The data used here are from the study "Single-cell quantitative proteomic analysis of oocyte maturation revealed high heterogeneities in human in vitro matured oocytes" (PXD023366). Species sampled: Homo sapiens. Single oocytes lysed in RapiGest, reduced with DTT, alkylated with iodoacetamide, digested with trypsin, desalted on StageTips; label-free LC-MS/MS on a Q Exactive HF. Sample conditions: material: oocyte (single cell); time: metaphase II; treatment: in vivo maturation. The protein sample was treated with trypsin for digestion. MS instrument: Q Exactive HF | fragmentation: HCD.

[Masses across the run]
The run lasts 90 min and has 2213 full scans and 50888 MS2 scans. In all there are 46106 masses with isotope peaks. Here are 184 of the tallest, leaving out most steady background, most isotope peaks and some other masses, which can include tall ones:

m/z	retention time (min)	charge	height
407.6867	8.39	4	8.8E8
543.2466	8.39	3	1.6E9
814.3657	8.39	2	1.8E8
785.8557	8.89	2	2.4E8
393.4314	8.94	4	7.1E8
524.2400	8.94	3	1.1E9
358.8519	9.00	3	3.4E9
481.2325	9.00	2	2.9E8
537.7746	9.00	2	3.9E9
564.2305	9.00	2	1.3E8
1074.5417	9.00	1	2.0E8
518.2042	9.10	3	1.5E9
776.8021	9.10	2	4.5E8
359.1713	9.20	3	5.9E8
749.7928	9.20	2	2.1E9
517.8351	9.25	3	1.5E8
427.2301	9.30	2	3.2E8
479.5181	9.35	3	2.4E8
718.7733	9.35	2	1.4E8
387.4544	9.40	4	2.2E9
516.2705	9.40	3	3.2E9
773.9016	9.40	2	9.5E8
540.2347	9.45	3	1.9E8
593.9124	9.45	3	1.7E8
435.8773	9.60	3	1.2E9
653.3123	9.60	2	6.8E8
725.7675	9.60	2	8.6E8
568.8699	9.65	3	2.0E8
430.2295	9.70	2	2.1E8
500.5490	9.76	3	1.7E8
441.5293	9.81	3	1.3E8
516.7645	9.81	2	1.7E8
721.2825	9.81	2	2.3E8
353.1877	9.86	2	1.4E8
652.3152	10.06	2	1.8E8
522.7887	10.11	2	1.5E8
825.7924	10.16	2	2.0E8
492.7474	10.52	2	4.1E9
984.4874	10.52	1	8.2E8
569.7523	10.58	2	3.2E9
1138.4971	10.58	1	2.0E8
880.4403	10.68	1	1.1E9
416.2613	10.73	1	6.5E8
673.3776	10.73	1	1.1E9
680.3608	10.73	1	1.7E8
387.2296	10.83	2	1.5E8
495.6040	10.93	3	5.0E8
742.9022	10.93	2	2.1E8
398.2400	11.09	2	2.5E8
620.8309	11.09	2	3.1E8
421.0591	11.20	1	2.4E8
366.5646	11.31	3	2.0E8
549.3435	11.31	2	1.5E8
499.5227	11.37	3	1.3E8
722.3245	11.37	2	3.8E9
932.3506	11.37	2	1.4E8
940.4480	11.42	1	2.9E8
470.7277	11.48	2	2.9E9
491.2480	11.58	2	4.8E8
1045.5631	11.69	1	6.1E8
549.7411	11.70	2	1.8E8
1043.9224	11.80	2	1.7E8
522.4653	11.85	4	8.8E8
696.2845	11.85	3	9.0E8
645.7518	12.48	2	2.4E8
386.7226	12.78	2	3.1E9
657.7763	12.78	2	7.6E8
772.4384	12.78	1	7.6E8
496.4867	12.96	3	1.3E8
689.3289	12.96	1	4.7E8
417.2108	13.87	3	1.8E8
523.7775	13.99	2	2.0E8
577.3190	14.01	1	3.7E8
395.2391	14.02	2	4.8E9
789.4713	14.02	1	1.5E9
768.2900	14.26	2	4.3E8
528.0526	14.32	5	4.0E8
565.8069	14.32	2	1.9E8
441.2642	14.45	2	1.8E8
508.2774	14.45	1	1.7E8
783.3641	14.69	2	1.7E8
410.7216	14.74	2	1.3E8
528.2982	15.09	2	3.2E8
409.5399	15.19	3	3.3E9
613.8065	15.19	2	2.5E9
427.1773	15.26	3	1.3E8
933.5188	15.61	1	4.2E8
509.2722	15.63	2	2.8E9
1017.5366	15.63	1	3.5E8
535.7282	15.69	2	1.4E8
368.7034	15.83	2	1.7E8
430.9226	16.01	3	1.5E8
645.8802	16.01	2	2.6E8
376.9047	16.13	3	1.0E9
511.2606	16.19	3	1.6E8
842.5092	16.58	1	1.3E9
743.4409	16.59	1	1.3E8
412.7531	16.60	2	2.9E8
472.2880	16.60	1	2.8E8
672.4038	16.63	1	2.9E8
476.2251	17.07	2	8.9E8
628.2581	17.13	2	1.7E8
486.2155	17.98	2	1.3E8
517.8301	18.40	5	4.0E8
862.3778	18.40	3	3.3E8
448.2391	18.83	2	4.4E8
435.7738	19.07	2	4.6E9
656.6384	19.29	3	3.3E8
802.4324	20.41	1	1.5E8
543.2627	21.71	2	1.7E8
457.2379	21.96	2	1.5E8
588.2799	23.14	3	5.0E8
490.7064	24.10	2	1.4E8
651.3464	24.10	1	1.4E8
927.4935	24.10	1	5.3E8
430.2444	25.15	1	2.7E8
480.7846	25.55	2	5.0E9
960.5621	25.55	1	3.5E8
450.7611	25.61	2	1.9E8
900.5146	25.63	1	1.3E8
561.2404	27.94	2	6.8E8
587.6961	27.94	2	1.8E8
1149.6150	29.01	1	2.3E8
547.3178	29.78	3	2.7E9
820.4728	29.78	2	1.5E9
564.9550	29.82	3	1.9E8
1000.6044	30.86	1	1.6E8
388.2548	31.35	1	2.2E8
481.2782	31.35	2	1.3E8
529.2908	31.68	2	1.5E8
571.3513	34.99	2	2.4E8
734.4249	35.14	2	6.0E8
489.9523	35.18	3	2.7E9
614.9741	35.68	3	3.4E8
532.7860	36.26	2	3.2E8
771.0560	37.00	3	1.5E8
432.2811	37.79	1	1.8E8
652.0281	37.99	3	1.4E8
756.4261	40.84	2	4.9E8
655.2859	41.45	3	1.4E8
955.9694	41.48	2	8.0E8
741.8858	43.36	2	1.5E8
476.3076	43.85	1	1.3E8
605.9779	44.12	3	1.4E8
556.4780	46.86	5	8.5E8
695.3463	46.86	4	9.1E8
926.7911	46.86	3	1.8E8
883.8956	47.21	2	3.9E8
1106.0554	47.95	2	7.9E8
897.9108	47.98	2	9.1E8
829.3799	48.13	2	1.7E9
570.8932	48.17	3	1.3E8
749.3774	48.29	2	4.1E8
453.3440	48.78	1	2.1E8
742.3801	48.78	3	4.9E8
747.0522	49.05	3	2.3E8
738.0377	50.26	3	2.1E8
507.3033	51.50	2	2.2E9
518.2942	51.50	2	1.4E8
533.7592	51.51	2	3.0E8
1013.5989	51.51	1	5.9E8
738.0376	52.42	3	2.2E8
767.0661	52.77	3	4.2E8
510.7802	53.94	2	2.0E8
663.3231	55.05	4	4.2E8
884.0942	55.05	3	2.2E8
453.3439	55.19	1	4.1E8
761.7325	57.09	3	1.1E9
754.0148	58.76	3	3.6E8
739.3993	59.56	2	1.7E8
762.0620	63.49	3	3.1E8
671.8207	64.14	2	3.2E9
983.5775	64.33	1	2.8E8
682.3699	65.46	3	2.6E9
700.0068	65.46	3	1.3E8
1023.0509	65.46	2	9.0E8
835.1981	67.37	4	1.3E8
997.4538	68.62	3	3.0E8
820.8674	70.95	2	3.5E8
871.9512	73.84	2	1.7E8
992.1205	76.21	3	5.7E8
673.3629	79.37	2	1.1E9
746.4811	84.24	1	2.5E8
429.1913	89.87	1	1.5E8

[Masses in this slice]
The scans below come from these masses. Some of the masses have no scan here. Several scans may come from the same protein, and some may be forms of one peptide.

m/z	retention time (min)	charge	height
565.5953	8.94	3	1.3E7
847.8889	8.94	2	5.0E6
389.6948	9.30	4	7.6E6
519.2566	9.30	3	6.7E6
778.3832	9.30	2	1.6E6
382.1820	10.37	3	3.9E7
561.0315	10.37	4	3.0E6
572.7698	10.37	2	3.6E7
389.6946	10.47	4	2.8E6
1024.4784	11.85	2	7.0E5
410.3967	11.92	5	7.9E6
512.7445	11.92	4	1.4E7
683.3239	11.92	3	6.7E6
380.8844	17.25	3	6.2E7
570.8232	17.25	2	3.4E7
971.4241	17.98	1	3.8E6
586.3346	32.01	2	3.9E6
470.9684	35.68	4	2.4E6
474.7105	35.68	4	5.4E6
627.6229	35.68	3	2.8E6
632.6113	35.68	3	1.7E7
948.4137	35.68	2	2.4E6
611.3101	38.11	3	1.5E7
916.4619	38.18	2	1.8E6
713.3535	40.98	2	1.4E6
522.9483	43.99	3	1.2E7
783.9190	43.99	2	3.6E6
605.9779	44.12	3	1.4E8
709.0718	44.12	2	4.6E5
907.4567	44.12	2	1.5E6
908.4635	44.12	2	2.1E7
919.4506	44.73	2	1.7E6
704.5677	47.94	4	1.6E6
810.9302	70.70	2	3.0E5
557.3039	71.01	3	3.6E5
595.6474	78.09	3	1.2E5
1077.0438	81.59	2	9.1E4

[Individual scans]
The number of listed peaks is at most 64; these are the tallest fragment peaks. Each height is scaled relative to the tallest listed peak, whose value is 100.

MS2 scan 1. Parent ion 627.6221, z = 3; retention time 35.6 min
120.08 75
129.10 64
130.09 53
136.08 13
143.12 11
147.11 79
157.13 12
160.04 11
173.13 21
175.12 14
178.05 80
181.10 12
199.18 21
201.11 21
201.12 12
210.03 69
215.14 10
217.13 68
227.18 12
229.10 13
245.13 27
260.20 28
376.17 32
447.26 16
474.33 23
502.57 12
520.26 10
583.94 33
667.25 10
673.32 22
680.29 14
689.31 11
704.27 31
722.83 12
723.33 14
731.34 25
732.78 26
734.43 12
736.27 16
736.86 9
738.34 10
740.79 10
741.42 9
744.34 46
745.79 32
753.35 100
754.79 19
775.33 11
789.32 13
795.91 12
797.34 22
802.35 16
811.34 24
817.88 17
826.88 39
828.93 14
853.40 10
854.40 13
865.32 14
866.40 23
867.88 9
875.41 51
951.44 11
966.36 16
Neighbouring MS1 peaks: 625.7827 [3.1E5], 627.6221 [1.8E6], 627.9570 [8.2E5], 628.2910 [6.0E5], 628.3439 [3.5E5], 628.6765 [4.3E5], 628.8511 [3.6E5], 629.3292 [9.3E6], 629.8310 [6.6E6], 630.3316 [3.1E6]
What each peak is: y1 at 147.11, y2 at 260.20, y4 at 474.33, y14²⁺ at 753.35, y14³⁺ at 502.57, y15²⁺ at 826.88, y16²⁺ at 875.41, y16³⁺ at 583.94, b2 at 229.10, b3 at 376.17, b9 at 951.44, b13²⁺ at 704.27, b14²⁺ at 754.79, b15²⁺ at 811.34, b16²⁺ at 867.88, y1-H2O at 129.10, y1-NH3 at 130.09, y14-H2O²⁺ at 744.34, y15-H2O²⁺ at 817.88, y16-H2O²⁺ at 866.40, b14-H2O²⁺ at 745.79, a2 at 201.11, internal LL-CO at 199.18, internal TL at 215.14, internal PF-CO at 217.13, internal LL at 227.18, internal PF at 245.13, imm. F at 120.08
Candidate: MPFPVNHGASSEDTLLK + a calcium ion in place of two protons (+37.947 Da) (site open) [90%]

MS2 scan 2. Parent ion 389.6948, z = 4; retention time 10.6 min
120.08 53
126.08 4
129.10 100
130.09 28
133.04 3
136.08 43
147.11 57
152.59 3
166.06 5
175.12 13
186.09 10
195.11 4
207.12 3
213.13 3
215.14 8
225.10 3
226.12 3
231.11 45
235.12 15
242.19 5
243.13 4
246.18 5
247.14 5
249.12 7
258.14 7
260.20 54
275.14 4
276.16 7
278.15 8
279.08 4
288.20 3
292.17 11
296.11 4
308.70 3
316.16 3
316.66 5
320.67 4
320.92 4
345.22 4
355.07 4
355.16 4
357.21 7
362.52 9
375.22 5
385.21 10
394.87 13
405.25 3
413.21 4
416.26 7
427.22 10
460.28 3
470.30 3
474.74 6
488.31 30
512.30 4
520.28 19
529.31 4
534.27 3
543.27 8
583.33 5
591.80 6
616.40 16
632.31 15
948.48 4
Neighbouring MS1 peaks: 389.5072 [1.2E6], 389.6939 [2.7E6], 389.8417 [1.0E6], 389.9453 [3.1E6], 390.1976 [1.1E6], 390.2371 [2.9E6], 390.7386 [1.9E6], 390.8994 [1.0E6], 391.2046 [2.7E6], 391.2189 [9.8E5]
What each peak is: y1 at 147.11, y2 at 278.15, y5 at 632.31, y5²⁺ at 316.66, y8 at 948.48, y8²⁺ at 474.74, y9²⁺ at 543.27, y9³⁺ at 362.52, y10²⁺ at 591.80, y10³⁺ at 394.87, y11³⁺ at 427.22, y11⁴⁺ at 320.67, y1-H2O at 129.10, y1-NH3 at 130.09, y9-H2O²⁺ at 534.27, a2 at 249.12, internal PQE at 355.16, imm. F at 120.08, y11⁴⁺ isotope at 320.92
Candidate: EFPPHSTKPQEMK [99%]

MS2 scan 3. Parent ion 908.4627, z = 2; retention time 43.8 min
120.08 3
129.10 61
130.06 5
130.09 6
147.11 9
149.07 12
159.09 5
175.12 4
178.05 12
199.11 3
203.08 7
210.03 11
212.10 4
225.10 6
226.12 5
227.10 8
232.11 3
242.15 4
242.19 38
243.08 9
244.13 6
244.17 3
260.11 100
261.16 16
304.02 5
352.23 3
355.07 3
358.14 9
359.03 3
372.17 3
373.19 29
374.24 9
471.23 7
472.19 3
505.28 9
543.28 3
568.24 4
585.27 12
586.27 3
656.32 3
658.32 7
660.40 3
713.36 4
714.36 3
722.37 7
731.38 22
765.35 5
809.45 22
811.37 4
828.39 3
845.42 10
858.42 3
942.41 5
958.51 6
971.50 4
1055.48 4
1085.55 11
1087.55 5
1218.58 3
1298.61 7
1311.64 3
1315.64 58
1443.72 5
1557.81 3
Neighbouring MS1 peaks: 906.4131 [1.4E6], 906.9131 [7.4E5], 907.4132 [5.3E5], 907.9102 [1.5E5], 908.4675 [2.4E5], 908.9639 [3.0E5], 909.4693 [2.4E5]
What each peak is: y1 at 147.11, y2 at 261.16, y3 at 374.24, y4 at 505.28, y6 at 731.38, y7 at 845.42, y9 at 1087.55, y10 at 1218.58, y11 at 1315.64, y11²⁺ at 658.32, y12 at 1443.72, y12²⁺ at 722.37, b2 at 260.11, b3 at 373.19, b7 at 858.42, b8 at 971.50, b9 at 1085.55, b9²⁺ at 543.28, b11 at 1311.64, b11²⁺ at 656.32, y1-H2O at 129.10, y1-NH3 at 130.09, y2-NH3 at 244.13, y6-H2O at 713.36, y7-NH3 at 828.39, y11-NH3 at 1298.61, b2-NH3 at 243.08, a2 at 232.11, internal PE-CO at 199.11, internal NP at 212.10, internal PE at 227.10, internal QL at 242.15, internal LK at 242.19, internal PME at 358.14, internal PMEI at 471.23, internal NPEM at 472.19, internal PMEIN at 585.27
Candidate: MQLKPMEINPEMLNK [99%]

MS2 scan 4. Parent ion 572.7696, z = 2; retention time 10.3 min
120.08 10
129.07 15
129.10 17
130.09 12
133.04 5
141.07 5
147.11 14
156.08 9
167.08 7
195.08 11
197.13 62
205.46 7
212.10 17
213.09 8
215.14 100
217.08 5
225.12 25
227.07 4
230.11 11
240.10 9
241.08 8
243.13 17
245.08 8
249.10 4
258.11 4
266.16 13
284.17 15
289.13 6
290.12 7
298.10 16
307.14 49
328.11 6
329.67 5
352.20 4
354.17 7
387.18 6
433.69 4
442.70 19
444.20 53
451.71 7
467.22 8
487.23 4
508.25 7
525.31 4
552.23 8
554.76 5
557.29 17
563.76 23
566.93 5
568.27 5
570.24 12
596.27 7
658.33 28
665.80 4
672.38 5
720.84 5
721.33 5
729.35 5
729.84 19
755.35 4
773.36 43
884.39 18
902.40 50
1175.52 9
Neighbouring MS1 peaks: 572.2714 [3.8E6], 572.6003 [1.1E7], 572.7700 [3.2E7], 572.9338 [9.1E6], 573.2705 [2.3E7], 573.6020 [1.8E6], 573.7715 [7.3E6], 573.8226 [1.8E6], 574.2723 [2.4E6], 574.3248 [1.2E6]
What each peak is: y1 at 147.11, y2 at 307.14, y3 at 444.20, y4 at 557.29, y5 at 658.33, y5²⁺ at 329.67, y6 at 773.36, y6²⁺ at 387.18, y7 at 902.40, y7²⁺ at 451.71, y8²⁺ at 508.25, b2 at 243.13, y1-H2O at 129.10, y1-NH3 at 130.09, y2-H2O at 289.13, y2-NH3 at 290.12, y6-H2O at 755.35, y7-H2O at 884.39, y7-H2O²⁺ at 442.70, b2-H2O at 225.12, b3-H2O at 354.17, b5-H2O at 570.24, a2 at 215.14, parent-H2O²⁺ at 563.76, internal DT at 217.08, internal ED-H2O at 227.07, internal ED at 245.08, internal HC(+57.02) at 298.10, internal TLH at 352.20, internal DTLH at 467.22, imm. C(cam) at 133.04
Candidate: ELEDTLHC(+57.02)K [99%]

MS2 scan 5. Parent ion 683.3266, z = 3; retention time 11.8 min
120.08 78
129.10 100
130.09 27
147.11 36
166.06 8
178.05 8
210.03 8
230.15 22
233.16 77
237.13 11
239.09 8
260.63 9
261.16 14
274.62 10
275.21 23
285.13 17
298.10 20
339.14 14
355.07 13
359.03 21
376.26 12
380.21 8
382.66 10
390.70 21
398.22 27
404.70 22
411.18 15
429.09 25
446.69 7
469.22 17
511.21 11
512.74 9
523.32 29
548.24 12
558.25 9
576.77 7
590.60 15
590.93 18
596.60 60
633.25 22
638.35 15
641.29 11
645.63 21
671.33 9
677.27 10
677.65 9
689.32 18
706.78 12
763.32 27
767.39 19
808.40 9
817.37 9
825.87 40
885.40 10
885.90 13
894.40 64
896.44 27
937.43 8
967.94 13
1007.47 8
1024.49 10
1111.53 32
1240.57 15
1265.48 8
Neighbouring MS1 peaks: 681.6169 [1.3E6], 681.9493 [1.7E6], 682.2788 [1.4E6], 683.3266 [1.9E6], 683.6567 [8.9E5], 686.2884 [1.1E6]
What each peak is: y1 at 147.11, y2 at 275.21, y3 at 376.26, y4 at 523.32, y5 at 638.35, y6 at 767.39, y7 at 896.44, y9 at 1111.53, y10 at 1240.57, y11²⁺ at 689.32, y13²⁺ at 825.87, y14²⁺ at 894.40, y14³⁺ at 596.60, y15²⁺ at 967.94, y15³⁺ at 645.63, b2 at 261.16, b3 at 398.22, b4 at 558.25, b5 at 671.33, b6 at 808.40, b6²⁺ at 404.70, b7 at 937.43, b7²⁺ at 469.22, b8²⁺ at 512.74, b9²⁺ at 576.77, b10²⁺ at 641.29, b12²⁺ at 763.32, y1-H2O at 129.10, y1-NH3 at 130.09, y8-NH3 at 1007.47, y13-NH3²⁺ at 817.37, y14-H2O²⁺ at 885.40, y14-NH3²⁺ at 885.90, b3-H2O at 380.21, a2 at 233.16, parent-NH3³⁺ at 677.65, parent²⁺ at 1024.49, internal TK at 230.15, internal FH at 285.13, internal HC(+57.02) at 298.10, internal HC(+57.02)L at 411.18, internal HC(+57.02)LH at 548.24, imm. F at 120.08
Candidate: LFHC(+57.02)LHESQEEDFTKK [99%]

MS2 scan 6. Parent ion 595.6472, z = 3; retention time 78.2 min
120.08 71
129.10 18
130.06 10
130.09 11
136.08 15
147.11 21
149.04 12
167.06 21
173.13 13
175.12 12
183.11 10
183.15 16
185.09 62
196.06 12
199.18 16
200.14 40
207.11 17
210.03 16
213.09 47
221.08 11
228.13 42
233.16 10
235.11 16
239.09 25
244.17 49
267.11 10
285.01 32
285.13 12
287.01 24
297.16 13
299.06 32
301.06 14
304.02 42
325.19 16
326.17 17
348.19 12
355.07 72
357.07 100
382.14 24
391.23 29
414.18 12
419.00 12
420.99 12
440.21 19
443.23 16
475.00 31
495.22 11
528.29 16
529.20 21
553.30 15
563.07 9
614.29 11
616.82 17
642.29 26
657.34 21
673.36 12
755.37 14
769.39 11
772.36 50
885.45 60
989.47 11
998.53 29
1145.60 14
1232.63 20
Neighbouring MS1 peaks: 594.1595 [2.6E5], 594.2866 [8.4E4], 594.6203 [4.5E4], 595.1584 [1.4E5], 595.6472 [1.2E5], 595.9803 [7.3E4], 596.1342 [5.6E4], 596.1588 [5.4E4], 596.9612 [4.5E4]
What each peak is: y1 at 147.11, y2 at 244.17, y3 at 391.23, y4 at 528.29, y5 at 657.34, y6 at 772.36, y7 at 885.45, y7²⁺ at 443.23, y8 at 998.53, y9 at 1145.60, y10 at 1232.63, y10²⁺ at 616.82, y11²⁺ at 673.36, b2 at 213.09, b3 at 326.17, b4 at 440.21, b5 at 553.30, y1-H2O at 129.10, y1-NH3 at 130.09, b7-H2O at 769.39, a2 at 185.09, internal LN-CO at 200.14, internal SF-CO at 207.11, internal LN at 228.13, internal SF at 235.11, internal EH at 267.11, internal HF at 285.13, internal PLN at 325.19, internal LSF at 348.19, internal DEH at 382.14, internal EHF at 414.18, internal LDEH at 495.22, internal DEHF at 529.20, imm. F at 120.08
Candidate: DPLNLSFLLDEHFPK [99%]

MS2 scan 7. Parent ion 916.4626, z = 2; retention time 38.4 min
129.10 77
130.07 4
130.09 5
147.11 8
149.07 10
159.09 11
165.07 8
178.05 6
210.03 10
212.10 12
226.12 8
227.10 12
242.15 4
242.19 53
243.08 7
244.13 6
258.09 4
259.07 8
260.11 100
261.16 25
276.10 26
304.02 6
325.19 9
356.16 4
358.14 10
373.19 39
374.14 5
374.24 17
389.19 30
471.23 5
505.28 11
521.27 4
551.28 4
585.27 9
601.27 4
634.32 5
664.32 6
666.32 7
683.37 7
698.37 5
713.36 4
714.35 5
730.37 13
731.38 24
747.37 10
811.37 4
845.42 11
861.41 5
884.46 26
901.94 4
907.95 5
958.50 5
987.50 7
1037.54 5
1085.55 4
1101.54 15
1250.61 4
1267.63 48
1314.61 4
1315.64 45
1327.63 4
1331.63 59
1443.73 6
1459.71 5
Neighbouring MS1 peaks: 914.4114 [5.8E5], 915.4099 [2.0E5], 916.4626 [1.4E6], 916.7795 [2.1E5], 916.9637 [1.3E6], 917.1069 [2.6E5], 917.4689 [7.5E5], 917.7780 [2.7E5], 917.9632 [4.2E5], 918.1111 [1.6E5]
Relative to scan 3, this peptide measures about 16.00 Da heavier. The peaks in common include that scan's b2, b3, y1, y2, y3, y4, y6 and y7. Shifted by that mass, divided by the ion's charge: that scan's b8 to 987.50, b9 to 1101.54, b9²⁺ to 551.28, b11 to 1327.63, b11²⁺ to 664.32.
What each peak is: y1 at 147.11, y2 at 261.16, y3 at 374.24, y4 at 505.28, y5 at 634.32, y6 at 731.38, y7 at 845.42, y8 at 958.50, y11 at 1331.63, y11²⁺ at 666.32, y12²⁺ at 730.37, b2 at 260.11, b3 at 373.19, b8 at 987.50, b9 at 1101.54, b9²⁺ at 551.28, b11 at 1327.63, b11²⁺ at 664.32, y1-H2O at 129.10, y1-NH3 at 130.09, y2-NH3 at 244.13, y6-H2O at 713.36, y6-NH3 at 714.35, y11-CH4SO at 1267.63, y11-NH3 at 1314.61, y12-CH4SO²⁺ at 698.37, b2-NH3 at 243.08, b3-NH3 at 356.16, b9-CH4SO at 1037.54, parent-CH4SO²⁺ at 884.46, parent-NH3²⁺ at 907.95, internal NP at 212.10, internal PE at 227.10, internal QL at 242.15, internal LK at 242.19, internal INP at 325.19, internal PEM at 358.14, internal PM(+15.99)E at 374.14, internal PEML at 471.23, internal PEMLN at 585.27, internal PM(+15.99)EIN at 601.27
Candidate: MQLKPM(+15.99)EINPEMLNK [99%]

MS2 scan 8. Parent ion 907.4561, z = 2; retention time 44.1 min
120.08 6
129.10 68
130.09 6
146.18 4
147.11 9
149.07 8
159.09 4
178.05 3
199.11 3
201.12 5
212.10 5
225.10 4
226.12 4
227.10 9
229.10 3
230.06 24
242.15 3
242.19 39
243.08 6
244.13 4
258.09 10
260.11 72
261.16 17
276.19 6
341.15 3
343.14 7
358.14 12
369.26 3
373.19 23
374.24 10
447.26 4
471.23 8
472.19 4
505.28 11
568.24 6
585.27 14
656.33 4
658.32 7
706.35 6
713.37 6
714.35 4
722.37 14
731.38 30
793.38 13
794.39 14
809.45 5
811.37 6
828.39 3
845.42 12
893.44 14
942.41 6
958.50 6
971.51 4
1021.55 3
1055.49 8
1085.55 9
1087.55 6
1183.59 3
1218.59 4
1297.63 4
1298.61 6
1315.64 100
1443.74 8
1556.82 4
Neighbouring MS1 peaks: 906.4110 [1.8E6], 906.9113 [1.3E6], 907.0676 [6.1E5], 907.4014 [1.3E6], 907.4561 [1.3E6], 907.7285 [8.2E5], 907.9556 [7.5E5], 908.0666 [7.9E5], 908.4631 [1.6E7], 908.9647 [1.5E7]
What each peak is: nothing assigned
Candidate: unassigned

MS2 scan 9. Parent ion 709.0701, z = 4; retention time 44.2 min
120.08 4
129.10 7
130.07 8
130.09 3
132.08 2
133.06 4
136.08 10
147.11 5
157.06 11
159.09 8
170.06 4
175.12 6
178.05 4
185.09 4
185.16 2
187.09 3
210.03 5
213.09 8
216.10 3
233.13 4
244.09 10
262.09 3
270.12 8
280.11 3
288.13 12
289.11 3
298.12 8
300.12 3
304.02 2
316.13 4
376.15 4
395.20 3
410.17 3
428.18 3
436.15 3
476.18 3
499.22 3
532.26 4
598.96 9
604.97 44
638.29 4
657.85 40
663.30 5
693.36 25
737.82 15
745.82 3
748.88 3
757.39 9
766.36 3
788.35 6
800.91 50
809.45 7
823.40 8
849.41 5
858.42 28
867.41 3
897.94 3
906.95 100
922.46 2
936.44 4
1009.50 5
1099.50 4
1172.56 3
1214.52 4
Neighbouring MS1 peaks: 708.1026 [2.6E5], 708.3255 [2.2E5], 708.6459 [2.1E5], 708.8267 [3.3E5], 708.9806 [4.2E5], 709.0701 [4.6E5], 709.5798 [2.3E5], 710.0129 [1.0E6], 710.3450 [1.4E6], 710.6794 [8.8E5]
What each peak is: y1 at 147.11, y6 at 766.36, y7 at 867.41, b11²⁺ at 638.29, y1-H2O at 129.10, y1-NH3 at 130.09, y7-H2O at 849.41, b9-H2O at 1099.50, imm. F at 120.08, imm. W at 159.09
Candidate: KNETLFHSC(+57.02)SAPM(+15.99)VC(+57.02)WTVC(+57.02)SC(+57.02)LK isolated at M+2 [55%]; anything else [45%]

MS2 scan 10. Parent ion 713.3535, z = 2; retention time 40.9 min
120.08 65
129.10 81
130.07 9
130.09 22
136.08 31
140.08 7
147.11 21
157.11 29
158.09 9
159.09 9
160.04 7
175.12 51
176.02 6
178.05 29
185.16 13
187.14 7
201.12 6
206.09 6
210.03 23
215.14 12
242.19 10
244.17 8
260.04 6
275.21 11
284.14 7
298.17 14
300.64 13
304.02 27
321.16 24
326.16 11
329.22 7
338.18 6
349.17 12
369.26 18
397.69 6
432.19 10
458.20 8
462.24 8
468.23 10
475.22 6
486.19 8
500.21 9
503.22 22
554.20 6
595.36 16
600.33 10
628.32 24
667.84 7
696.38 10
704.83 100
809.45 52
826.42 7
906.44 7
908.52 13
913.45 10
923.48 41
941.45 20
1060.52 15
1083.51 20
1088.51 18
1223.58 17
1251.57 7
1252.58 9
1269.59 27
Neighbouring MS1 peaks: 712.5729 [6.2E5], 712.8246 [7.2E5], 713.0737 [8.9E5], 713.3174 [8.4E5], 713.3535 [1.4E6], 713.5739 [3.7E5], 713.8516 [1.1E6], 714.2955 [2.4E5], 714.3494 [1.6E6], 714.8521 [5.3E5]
What each peak is: y1 at 175.12, y2 at 338.18, y6 at 826.42, y7 at 923.48, y7²⁺ at 462.24, y8 at 1083.51, y9 at 1269.59, b3 at 503.22, b5²⁺ at 349.17, b6²⁺ at 397.69, b7 at 941.45, b8 at 1088.51, b9 at 1251.57, y1-H2O at 157.11, y1-NH3 at 158.09, y2-NH3 at 321.16, y3-NH3 at 468.23, y7-NH3 at 906.44, b2-NH3 at 326.16, b3-NH3 at 486.19, a3 at 475.22, a7 at 913.45, a8 at 1060.52, a9 at 1223.58, parent-NH3²⁺ at 704.83, imm. F at 120.08, imm. Y at 136.08, imm. W at 159.09, b9 isotope at 1252.58
Candidate: RWC(+57.02)PPPFFYR [90%]

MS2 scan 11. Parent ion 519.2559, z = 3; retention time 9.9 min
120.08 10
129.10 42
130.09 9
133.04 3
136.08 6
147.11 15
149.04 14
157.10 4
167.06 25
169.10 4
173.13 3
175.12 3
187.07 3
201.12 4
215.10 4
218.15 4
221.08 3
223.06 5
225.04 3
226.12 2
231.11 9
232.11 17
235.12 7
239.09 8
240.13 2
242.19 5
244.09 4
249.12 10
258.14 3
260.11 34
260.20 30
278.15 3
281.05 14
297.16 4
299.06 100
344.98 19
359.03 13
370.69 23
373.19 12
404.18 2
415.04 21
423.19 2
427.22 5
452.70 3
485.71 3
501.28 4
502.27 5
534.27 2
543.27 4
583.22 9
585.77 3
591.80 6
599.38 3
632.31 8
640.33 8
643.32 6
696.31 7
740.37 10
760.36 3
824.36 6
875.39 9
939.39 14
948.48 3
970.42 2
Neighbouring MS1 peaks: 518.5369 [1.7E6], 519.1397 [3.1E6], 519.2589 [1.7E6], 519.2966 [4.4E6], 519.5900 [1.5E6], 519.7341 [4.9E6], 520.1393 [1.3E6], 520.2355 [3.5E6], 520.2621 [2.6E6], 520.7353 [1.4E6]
Same neutral mass as scan 2, in a different charge state. The peaks in common include scan 2's y1, y2, y5, y8, y9²⁺, y10²⁺ and y11³⁺.
What each peak is: y1 at 147.11, y2 at 278.15, y5 at 632.31, y8 at 948.48, y9²⁺ at 543.27, y10²⁺ at 591.80, y11²⁺ at 640.33, y11³⁺ at 427.22, y1-H2O at 129.10, y1-NH3 at 130.09, y9-H2O²⁺ at 534.27, a2 at 249.12, imm. F at 120.08
Candidate: EFPPHSTKPQEMK [90%]

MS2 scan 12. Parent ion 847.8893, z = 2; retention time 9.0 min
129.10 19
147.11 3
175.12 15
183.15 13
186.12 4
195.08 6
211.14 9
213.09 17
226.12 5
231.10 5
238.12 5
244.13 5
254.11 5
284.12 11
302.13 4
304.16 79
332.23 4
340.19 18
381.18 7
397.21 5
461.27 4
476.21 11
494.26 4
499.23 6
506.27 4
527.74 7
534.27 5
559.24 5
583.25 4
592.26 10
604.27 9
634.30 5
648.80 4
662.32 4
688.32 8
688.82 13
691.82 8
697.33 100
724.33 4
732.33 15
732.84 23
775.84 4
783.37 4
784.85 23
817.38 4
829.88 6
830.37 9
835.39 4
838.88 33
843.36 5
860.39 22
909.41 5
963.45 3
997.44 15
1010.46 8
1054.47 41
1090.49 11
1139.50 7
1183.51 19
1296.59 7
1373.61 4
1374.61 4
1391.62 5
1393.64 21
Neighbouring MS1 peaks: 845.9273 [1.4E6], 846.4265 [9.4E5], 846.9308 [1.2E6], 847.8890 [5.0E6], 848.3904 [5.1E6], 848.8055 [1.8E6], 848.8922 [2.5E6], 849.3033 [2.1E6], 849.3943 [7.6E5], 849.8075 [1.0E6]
What each peak is: y1 at 175.12, y2 at 304.16, y4 at 476.21, y5 at 604.27, y6 at 732.33, y7 at 860.39, y8 at 997.44, y8²⁺ at 499.23, y9 at 1054.47, y9²⁺ at 527.74, y10 at 1183.51, y10²⁺ at 592.26, y11 at 1296.59, y11²⁺ at 648.80, y12 at 1393.64, y12²⁺ at 697.33, y13²⁺ at 732.84, y14²⁺ at 783.37, b2 at 231.10, b3 at 302.13, b8 at 835.39, b9 at 963.45, b13 at 1391.62, y7-NH3 at 843.36, y10-H2O²⁺ at 583.25, y12-H2O²⁺ at 688.32, y12-NH3²⁺ at 688.82, y13-NH3²⁺ at 724.33, b2-H2O at 213.09, b3-H2O at 284.12, b4-H2O at 381.18, b5-H2O at 494.26, b8-H2O at 817.38, b13-H2O at 1373.61, parent-H2O²⁺ at 838.88, internal PL-CO at 183.15, internal PL at 211.14, internal PLE at 340.19, internal PLEG at 397.21, internal PLEGH at 534.27, internal PLEGHQ at 662.32, b13-H2O isotope at 1374.61
Candidate: ETAPLEGHQQQGDER [99%]

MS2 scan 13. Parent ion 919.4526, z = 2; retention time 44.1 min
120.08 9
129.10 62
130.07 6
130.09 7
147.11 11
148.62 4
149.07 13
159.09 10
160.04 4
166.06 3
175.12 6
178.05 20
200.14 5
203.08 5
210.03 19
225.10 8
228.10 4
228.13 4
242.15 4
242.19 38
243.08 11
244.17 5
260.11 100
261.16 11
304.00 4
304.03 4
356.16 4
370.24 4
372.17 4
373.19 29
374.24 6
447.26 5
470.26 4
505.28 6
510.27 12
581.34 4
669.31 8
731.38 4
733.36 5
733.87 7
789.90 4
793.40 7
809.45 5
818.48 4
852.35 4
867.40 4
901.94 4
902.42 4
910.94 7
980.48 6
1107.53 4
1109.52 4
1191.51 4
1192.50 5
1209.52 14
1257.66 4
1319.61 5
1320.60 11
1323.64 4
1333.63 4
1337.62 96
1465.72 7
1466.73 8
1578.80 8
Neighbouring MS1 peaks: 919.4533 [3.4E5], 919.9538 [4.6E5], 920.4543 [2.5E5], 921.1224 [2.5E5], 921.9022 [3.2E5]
What each peak is: nothing assigned
Candidate: no reliable match

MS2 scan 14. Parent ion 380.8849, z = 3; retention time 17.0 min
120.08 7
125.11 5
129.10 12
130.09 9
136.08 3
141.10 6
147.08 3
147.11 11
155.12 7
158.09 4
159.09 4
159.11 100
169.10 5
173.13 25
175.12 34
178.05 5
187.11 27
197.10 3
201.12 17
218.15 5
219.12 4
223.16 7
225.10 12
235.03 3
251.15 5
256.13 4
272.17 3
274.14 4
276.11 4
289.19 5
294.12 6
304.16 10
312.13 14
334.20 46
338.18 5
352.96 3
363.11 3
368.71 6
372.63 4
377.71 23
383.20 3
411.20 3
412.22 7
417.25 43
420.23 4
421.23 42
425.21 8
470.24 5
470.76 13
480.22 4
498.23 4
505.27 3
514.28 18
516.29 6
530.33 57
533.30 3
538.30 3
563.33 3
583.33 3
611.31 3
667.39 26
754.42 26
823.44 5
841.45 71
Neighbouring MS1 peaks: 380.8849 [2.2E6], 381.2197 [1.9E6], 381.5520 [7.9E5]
What each peak is: y1 at 175.12, y2 at 304.16, y3 at 417.25, y4 at 530.33, y5 at 667.39, y5²⁺ at 334.20, y6 at 754.42, y6²⁺ at 377.71, y7 at 841.45, y7²⁺ at 421.23, y8²⁺ at 470.76, y9²⁺ at 514.28, b2 at 201.12, b6 at 611.31, y1-NH3 at 158.09, y6-H2O²⁺ at 368.71, y7-H2O at 823.44, y7-H2O²⁺ at 412.22, y9-H2O²⁺ at 505.27, a2 at 173.13, internal SV-CO at 159.11, internal SV-H2O at 169.10, internal SV at 187.11, internal SH-CO at 197.10, internal HI-CO at 223.16, internal SH at 225.10, internal HI at 251.15, internal SVS-H2O at 256.13, internal SVS at 274.14, internal SSH-H2O at 294.12, internal SSH at 312.13, internal SHI at 338.18, internal VSSH at 411.20, internal SSHI at 425.21
Candidate: LSVSSHILER [99%]

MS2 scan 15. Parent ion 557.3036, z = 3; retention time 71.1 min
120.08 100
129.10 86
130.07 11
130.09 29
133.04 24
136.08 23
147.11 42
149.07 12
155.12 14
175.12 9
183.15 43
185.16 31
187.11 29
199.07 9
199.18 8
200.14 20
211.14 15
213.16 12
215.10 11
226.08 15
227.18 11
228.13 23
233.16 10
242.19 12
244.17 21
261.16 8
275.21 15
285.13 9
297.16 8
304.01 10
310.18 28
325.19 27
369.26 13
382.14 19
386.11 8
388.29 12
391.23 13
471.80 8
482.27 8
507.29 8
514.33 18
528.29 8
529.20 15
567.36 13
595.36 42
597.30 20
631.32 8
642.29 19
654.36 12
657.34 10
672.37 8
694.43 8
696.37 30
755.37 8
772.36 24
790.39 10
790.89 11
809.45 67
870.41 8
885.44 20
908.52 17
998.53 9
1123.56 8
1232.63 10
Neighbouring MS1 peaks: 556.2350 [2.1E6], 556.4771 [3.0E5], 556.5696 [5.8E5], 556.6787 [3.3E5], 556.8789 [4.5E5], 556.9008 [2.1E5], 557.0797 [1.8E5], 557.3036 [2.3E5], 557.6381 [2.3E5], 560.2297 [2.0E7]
Against scan 6, this peptide measures about 115.03 Da lighter. Recurring here: scan 6's y2, y3, y4, y5, y6, y7, y8 and y10. Moved by the same mass: scan 6's b3 to 211.14 (b2 here), b4 to 325.19 (b3 here).
What each peak is: y1 at 147.11, y2 at 244.17, y3 at 391.23, y4 at 528.29, y5 at 657.34, y6 at 772.36, y7 at 885.44, y8 at 998.53, y10 at 1232.63, b2 at 211.14, b3 at 325.19, b6 at 672.37, y1-H2O at 129.10, y1-NH3 at 130.09, b5-H2O at 507.29, b6-H2O at 654.36, a2 at 183.15, internal DEH at 382.14, internal DEHF at 529.20, imm. F at 120.08
Candidate: PLNLSFLLDEHFPK [99%]

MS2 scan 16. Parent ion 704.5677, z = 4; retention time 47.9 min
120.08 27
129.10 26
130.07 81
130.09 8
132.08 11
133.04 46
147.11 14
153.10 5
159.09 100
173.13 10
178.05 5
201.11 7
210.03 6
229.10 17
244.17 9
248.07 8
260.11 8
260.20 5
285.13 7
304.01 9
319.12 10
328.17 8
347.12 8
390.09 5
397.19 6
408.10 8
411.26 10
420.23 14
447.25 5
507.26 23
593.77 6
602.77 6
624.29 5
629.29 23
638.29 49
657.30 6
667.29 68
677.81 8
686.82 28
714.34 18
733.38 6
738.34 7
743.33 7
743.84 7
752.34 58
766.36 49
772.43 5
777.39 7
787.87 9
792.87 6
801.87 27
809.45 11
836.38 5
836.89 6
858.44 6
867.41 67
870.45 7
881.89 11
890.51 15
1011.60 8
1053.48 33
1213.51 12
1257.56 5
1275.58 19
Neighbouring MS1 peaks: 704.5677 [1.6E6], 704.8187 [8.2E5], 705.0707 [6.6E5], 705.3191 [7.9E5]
What each peak is: y1 at 147.11, y2 at 260.20, y3 at 420.23, y4 at 507.26, y5 at 667.29, y6 at 766.36, y7 at 867.41, y8 at 1053.48, y9 at 1213.51, b6 at 733.38, b7 at 870.45, b10²⁺ at 602.77, b11 at 1275.58, b11²⁺ at 638.29, b12²⁺ at 686.82, b13²⁺ at 752.34, b14²⁺ at 801.87, b15²⁺ at 881.89, y1-H2O at 129.10, y1-NH3 at 130.09, b10-H2O²⁺ at 593.77, b11-H2O at 1257.56, b11-H2O²⁺ at 629.29, b12-H2O²⁺ at 677.81, b13-H2O²⁺ at 743.33, b14-H2O²⁺ at 792.87, internal PM-CO at 201.11, internal PM at 229.10, internal SC(+57.02) at 248.07, internal VC(+57.02) at 260.11, internal FH at 285.13, internal C(+57.02)W-CO at 319.12, internal PMV at 328.17, internal C(+57.02)W at 347.12, internal C(+57.02)SC(+57.02)-H2O at 390.09, internal C(+57.02)SC(+57.02) at 408.10, imm. F at 120.08, imm. C(cam) at 133.04, imm. W at 159.09, b13-H2O²⁺ isotope at 743.84
Candidate: KNETLFHSC(+57.02)SAPMVC(+57.02)WTVC(+57.02)SC(+57.02)LK [99%]

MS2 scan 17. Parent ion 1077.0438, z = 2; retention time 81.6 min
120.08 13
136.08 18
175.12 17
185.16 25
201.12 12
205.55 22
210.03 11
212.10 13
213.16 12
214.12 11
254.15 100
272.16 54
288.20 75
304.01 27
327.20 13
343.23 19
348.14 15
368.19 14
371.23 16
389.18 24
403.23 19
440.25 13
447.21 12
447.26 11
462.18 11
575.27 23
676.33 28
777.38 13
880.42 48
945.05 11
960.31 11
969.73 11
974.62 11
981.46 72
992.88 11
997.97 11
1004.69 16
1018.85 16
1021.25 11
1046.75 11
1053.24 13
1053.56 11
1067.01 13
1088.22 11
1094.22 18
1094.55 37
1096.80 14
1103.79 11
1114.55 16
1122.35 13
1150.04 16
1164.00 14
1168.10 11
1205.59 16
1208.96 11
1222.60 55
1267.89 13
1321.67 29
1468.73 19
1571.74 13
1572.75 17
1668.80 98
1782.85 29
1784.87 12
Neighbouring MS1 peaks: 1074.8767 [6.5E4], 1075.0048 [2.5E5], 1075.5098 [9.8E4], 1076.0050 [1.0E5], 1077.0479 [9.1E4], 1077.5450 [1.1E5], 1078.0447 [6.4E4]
What each peak is: y1 at 175.12, y2 at 288.20, y3 at 403.23, y6 at 676.33, y8 at 880.42, y9 at 981.46, y10 at 1094.55, y11 at 1222.60, y12 at 1321.67, y13 at 1468.73, y14 at 1571.74, y15 at 1668.80, y16 at 1782.85, b3 at 272.16, b4 at 371.23, y11-NH3 at 1205.59, b3-H2O at 254.15, a4 at 343.23, internal LV-CO at 185.16, internal SL at 201.12, internal NP at 212.10, internal LV at 213.16, internal VN at 214.12, internal LVN at 327.20, internal PCF at 348.14, internal PCFV at 447.21, internal NPCF at 462.18, internal PCFVQ at 575.27, imm. F at 120.08, y14 isotope at 1572.75
Candidate: ASLVNPCFVQITGFTGDDLR [99%]

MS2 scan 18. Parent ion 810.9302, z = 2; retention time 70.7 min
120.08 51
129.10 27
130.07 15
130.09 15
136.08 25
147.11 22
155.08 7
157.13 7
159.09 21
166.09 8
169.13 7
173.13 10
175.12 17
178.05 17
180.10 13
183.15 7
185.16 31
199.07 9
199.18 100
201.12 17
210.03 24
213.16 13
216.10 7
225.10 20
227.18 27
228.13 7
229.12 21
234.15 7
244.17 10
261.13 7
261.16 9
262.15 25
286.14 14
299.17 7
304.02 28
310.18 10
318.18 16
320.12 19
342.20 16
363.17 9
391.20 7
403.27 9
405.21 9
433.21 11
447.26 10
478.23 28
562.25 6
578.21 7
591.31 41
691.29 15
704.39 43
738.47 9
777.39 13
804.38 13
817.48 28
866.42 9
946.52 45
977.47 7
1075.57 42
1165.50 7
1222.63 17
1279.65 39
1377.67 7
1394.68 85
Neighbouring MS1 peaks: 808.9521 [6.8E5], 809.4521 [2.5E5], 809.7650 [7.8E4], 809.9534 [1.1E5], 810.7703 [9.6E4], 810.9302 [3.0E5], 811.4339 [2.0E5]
What each peak is: y1 at 175.12, y2 at 262.15, y3 at 391.20, y4 at 478.23, y5 at 591.31, y6 at 704.39, y7 at 817.48, y8 at 946.52, y9 at 1075.57, y10 at 1222.63, y11 at 1279.65, y12 at 1394.68, b2 at 227.18, b3 at 342.20, b7 at 804.38, a2 at 199.18, internal IS-CO at 173.13, internal IS at 201.12, internal ID at 229.12, internal IDG at 286.14, internal DGF at 320.12, internal IDGF at 433.21, imm. F at 120.08
Candidate: IIDGFEEIIISESR [99%]

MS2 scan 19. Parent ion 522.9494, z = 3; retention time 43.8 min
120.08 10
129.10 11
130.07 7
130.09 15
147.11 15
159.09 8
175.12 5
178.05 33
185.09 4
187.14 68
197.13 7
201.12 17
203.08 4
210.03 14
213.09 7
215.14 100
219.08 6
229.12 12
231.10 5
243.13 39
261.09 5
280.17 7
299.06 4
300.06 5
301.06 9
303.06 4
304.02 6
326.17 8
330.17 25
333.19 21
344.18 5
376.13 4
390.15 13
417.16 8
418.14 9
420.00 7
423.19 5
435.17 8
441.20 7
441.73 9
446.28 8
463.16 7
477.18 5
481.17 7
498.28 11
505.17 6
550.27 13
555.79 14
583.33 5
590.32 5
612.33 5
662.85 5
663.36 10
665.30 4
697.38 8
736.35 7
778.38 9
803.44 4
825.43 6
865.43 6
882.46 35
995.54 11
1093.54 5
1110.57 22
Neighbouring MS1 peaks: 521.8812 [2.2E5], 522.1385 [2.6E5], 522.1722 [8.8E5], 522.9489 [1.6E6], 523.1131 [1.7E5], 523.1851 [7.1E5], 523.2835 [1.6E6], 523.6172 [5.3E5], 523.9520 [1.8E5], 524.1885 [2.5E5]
What each peak is: y1 at 147.11, y2 at 333.19, y3 at 446.28, y4 at 583.33, y5 at 697.38, y6 at 825.43, y7 at 882.46, y7²⁺ at 441.73, y8 at 995.54, y8²⁺ at 498.28, y9 at 1110.57, y9²⁺ at 555.79, y10²⁺ at 612.33, y11²⁺ at 662.85, b2 at 243.13, b3 at 344.18, y1-H2O at 129.10, y1-NH3 at 130.09, y7-NH3 at 865.43, y9-NH3 at 1093.54, b3-H2O at 326.17, a2 at 215.14, internal LD-CO at 201.12, internal ET-H2O at 213.09, internal LD at 229.12, internal ET at 231.10, internal TLD at 330.17, imm. W at 159.09
Candidate: LETLDLGQNHLWK [99%]

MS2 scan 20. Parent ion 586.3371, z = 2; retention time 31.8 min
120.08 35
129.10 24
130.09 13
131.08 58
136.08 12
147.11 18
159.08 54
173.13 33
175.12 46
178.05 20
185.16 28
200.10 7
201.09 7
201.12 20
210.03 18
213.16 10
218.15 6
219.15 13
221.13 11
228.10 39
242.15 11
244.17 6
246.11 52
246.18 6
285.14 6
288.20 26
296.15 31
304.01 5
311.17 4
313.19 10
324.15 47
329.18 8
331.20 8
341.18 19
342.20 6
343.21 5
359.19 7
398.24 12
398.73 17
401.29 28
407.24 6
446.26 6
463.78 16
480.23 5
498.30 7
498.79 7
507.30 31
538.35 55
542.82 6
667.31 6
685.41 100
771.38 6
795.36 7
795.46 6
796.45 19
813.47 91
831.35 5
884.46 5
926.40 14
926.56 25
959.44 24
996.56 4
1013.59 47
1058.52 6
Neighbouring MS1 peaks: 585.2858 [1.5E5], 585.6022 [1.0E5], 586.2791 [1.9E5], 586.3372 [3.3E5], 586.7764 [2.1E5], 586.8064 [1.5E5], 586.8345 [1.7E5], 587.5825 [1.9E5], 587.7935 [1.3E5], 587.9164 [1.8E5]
What each peak is: y1 at 175.12, y2 at 288.20, y3 at 401.29, y4 at 538.35, y5 at 685.41, y5²⁺ at 343.21, y6 at 813.47, y6²⁺ at 407.24, y7 at 926.56, y7²⁺ at 463.78, y8 at 1013.59, y8²⁺ at 507.30, y9²⁺ at 542.82, b2 at 159.08, b3 at 246.11, b4 at 359.19, b7 at 771.38, b8 at 884.46, y6-NH3 at 796.45, y6-NH3²⁺ at 398.73, y8-NH3 at 996.56, y8-H2O²⁺ at 498.30, y8-NH3²⁺ at 498.79, b3-H2O at 228.10, b4-H2O at 341.18, a2 at 131.08, a4 at 331.20, internal SL-CO at 173.13, internal SL at 201.12, internal LQ at 242.15, internal FH at 285.14, internal SLQ-H2O at 311.17, internal SLQ at 329.18, imm. F at 120.08
Candidate: SASLQFHILR [99%]

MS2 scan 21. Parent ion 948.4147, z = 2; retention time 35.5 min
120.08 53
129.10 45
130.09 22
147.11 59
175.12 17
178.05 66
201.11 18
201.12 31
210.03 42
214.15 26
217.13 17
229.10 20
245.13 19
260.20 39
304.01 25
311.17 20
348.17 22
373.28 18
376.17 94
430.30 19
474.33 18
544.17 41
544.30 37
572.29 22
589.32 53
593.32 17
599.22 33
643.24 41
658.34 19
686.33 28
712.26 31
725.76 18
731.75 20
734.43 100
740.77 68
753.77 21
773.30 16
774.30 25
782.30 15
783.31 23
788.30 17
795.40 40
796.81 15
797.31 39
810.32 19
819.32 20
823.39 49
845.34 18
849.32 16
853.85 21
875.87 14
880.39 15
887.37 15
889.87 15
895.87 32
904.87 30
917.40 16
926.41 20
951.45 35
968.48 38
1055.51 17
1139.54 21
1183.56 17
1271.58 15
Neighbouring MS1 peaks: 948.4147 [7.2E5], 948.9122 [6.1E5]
Relative to scan 1, the neutral mass is about 14.97 Da heavier. The peaks in common include scan 1's b2, b3, b9, y1, y2 and y4.
What each peak is: y1 at 147.11, y2 at 260.20, y3 at 373.28, y4 at 474.33, b2 at 229.10, b3 at 376.17, b5 at 572.29, b6 at 686.33, b7 at 823.39, b9 at 951.45, y1-H2O at 129.10, y1-NH3 at 130.09, a2 at 201.11, a3 at 348.17, a5 at 544.30, a6 at 658.34, a7 at 795.40, internal PVN at 311.17, imm. F at 120.08
Candidate: MPFPVNHGASSEDTLLK + an iron(III) ion in place of three protons (+52.911 Da) (site open) [90%]

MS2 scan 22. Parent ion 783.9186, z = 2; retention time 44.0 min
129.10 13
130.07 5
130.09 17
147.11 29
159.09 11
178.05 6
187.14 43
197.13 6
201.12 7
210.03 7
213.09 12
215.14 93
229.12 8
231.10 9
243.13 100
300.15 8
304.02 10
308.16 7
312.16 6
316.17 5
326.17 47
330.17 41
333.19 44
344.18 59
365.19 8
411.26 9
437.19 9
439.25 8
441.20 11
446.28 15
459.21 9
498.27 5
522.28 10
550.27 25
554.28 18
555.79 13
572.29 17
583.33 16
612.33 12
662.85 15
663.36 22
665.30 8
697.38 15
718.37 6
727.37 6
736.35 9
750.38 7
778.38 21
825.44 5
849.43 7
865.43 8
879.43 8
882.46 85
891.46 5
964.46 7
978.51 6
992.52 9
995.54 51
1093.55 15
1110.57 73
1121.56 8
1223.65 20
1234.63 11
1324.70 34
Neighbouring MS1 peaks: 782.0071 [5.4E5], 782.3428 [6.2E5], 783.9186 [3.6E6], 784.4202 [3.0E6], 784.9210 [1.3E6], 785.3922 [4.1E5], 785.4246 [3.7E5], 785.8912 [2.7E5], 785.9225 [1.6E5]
Same neutral mass as scan 19, at another charge and at about the same time. Recurring here: that scan's y6, y7, y8, y8²⁺, y9, y9²⁺, y10²⁺ and y11²⁺.
What each peak is: y1 at 147.11, y2 at 333.19, y3 at 446.28, y4 at 583.33, y5 at 697.38, y6 at 825.44, y7 at 882.46, y8 at 995.54, y8²⁺ at 498.27, y9 at 1110.57, y9²⁺ at 555.79, y10 at 1223.65, y10²⁺ at 612.33, y11 at 1324.70, y11²⁺ at 662.85, y12²⁺ at 727.37, b2 at 243.13, b3 at 344.18, b5 at 572.29, b10 at 1121.56, b11 at 1234.63, y1-H2O at 129.10, y1-NH3 at 130.09, y2-NH3 at 316.17, y7-NH3 at 865.43, y8-NH3 at 978.51, y9-NH3 at 1093.55, y12-H2O²⁺ at 718.37, b3-H2O at 326.17, b4-H2O at 439.25, b5-H2O at 554.28, a2 at 215.14, internal LD-CO at 201.12, internal ET-H2O at 213.09, internal LD at 229.12, internal ET at 231.10, internal TLD-H2O at 312.16, internal TLD at 330.17, internal NHL at 365.19, internal GQNH at 437.19, internal ETLD at 459.21, imm. W at 159.09, y11²⁺ isotope at 663.36
Candidate: LETLDLGQNHLWK [99%]

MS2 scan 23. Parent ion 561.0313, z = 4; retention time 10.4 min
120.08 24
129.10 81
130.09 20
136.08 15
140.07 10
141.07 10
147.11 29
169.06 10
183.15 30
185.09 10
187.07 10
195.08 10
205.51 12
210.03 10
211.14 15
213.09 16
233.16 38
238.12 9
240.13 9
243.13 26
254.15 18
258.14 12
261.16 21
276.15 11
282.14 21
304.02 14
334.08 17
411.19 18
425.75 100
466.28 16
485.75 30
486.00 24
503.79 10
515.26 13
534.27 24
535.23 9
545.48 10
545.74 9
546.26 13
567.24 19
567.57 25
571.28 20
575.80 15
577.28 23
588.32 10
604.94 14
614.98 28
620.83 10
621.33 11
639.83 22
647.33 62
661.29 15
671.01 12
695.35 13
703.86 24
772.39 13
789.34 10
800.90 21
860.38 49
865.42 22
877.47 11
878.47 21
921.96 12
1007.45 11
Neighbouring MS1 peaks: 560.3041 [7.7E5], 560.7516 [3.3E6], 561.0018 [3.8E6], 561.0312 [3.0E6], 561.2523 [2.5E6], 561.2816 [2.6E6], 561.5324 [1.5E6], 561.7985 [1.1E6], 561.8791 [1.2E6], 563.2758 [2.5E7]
Against scan 12, the neutral mass is about 546.33 Da heavier. Moved by the same mass, divided by the ion's charge: that scan's y8²⁺ to 772.39 (y13²⁺ here), y9²⁺ to 800.90 (y14²⁺ here), y10²⁺ to 865.42 (y15²⁺ here), y11²⁺ to 921.96 (y16²⁺ here).
What each peak is: y4 at 466.28, y7²⁺ at 425.75, y10²⁺ at 575.80, y11²⁺ at 639.83, y12²⁺ at 703.86, y13²⁺ at 772.39, y13³⁺ at 515.26, y14²⁺ at 800.90, y14³⁺ at 534.27, y15²⁺ at 865.42, y15³⁺ at 577.28, y16²⁺ at 921.96, y16³⁺ at 614.98, y17³⁺ at 647.33, y17⁴⁺ at 485.75, y18³⁺ at 671.01, b10²⁺ at 546.26, y12-NH3²⁺ at 695.35, b2-H2O at 213.09, y17⁴⁺ isotope at 486.00
Candidate: ETAPLEGHQQQGDERVPPPR [99%]

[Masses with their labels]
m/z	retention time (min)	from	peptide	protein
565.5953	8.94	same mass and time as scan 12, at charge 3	ETAPLEGHQQQGDER	YBX2
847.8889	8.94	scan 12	ETAPLEGHQQQGDER	YBX2
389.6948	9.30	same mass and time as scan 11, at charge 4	EFPPHSTKPQEMK	NLRP13
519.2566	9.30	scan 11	EFPPHSTKPQEMK	NLRP13
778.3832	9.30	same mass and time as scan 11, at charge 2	EFPPHSTKPQEMK	NLRP13
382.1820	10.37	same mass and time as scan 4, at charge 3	ELEDTLHC(+57.02)K	NLRP13
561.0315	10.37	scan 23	ETAPLEGHQQQGDERVPPPR	YBX2
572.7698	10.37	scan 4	ELEDTLHC(+57.02)K	NLRP13
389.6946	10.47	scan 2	EFPPHSTKPQEMK	NLRP13
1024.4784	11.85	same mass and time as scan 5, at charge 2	LFHC(+57.02)LHESQEEDFTKK	NLRP13
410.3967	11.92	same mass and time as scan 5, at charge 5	LFHC(+57.02)LHESQEEDFTKK	NLRP13
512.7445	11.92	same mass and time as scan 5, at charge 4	LFHC(+57.02)LHESQEEDFTKK	NLRP13
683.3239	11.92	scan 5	LFHC(+57.02)LHESQEEDFTKK	NLRP13
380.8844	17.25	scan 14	LSVSSHILER	NLRP13
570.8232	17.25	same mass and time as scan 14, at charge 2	LSVSSHILER	NLRP13
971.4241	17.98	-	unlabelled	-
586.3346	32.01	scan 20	SASLQFHILR	NLRP13
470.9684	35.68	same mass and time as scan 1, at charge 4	MPFPVNHGASSEDTLLK, carrying a calcium ion in place of two protons (+37.947 Da) at an undetermined site	UCHL1
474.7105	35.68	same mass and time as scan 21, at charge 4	MPFPVNHGASSEDTLLK + an iron(III) ion in place of three protons (+52.911 Da) (site open)	UCHL1
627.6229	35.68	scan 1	MPFPVNHGASSEDTLLK plus a calcium ion in place of two protons (+37.947 Da), site not determined	UCHL1
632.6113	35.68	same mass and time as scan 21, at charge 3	MPFPVNHGASSEDTLLK with an iron(III) ion in place of three protons (+52.911 Da); the site is not settled	UCHL1
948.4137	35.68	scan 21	MPFPVNHGASSEDTLLK plus an iron(III) ion in place of three protons (+52.911 Da), site not determined	UCHL1
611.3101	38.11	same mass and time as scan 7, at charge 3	MQLKPM(+15.99)EINPEMLNK	UCHL1
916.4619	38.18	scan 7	MQLKPM(+15.99)EINPEMLNK	UCHL1
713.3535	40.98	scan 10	RWC(+57.02)PPPFFYR	YBX2
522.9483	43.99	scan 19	LETLDLGQNHLWK	NLRP7
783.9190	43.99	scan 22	LETLDLGQNHLWK	NLRP7
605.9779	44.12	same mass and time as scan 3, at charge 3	MQLKPMEINPEMLNK	UCHL1
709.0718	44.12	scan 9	KNETLFHSC(+57.02)SAPM(+15.99)VC(+57.02)WTVC(+57.02)SC(+57.02)LK isolated at M+2 (uncertain)	NLRP13, if the peptide is right
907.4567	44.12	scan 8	unlabelled	-
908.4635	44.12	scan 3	MQLKPMEINPEMLNK	UCHL1
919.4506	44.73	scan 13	unlabelled	-
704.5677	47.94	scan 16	KNETLFHSC(+57.02)SAPMVC(+57.02)WTVC(+57.02)SC(+57.02)LK	NLRP13
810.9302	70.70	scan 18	IIDGFEEIIISESR	NLRP13
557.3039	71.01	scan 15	PLNLSFLLDEHFPK	NLRP13
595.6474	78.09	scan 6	DPLNLSFLLDEHFPK	NLRP13
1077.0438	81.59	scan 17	ASLVNPCFVQITGFTGDDLR	NLRP13

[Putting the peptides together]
- Scans 1, 3, 7 and 21: 2 peptides of Ubiquitin carboxyl-terminal hydrolase isozyme L1 (UCHL1, P09936). These scans cover residues 1-15 and 179-195 of its 223 residues.
- Scans 2, 4, 5, 6, 11, 14, 15, 16, 17, 18 and 20: 10 peptides of NACHT, LRR and PYD domains-containing protein 13 (NLRP13, Q86W25). These scans cover residues 64-78, 309-322, 373-392, 414-436, 555-567, 599-607, 628-653 and 689-698 of its 1043 residues. Scan 9 may belong here too.
- Scans 10, 12 and 23: 3 peptides of Y-box-binding protein 2 (YBX2, Q9Y2T7). These scans cover residues 222-231 and 257-276 of its 364 residues.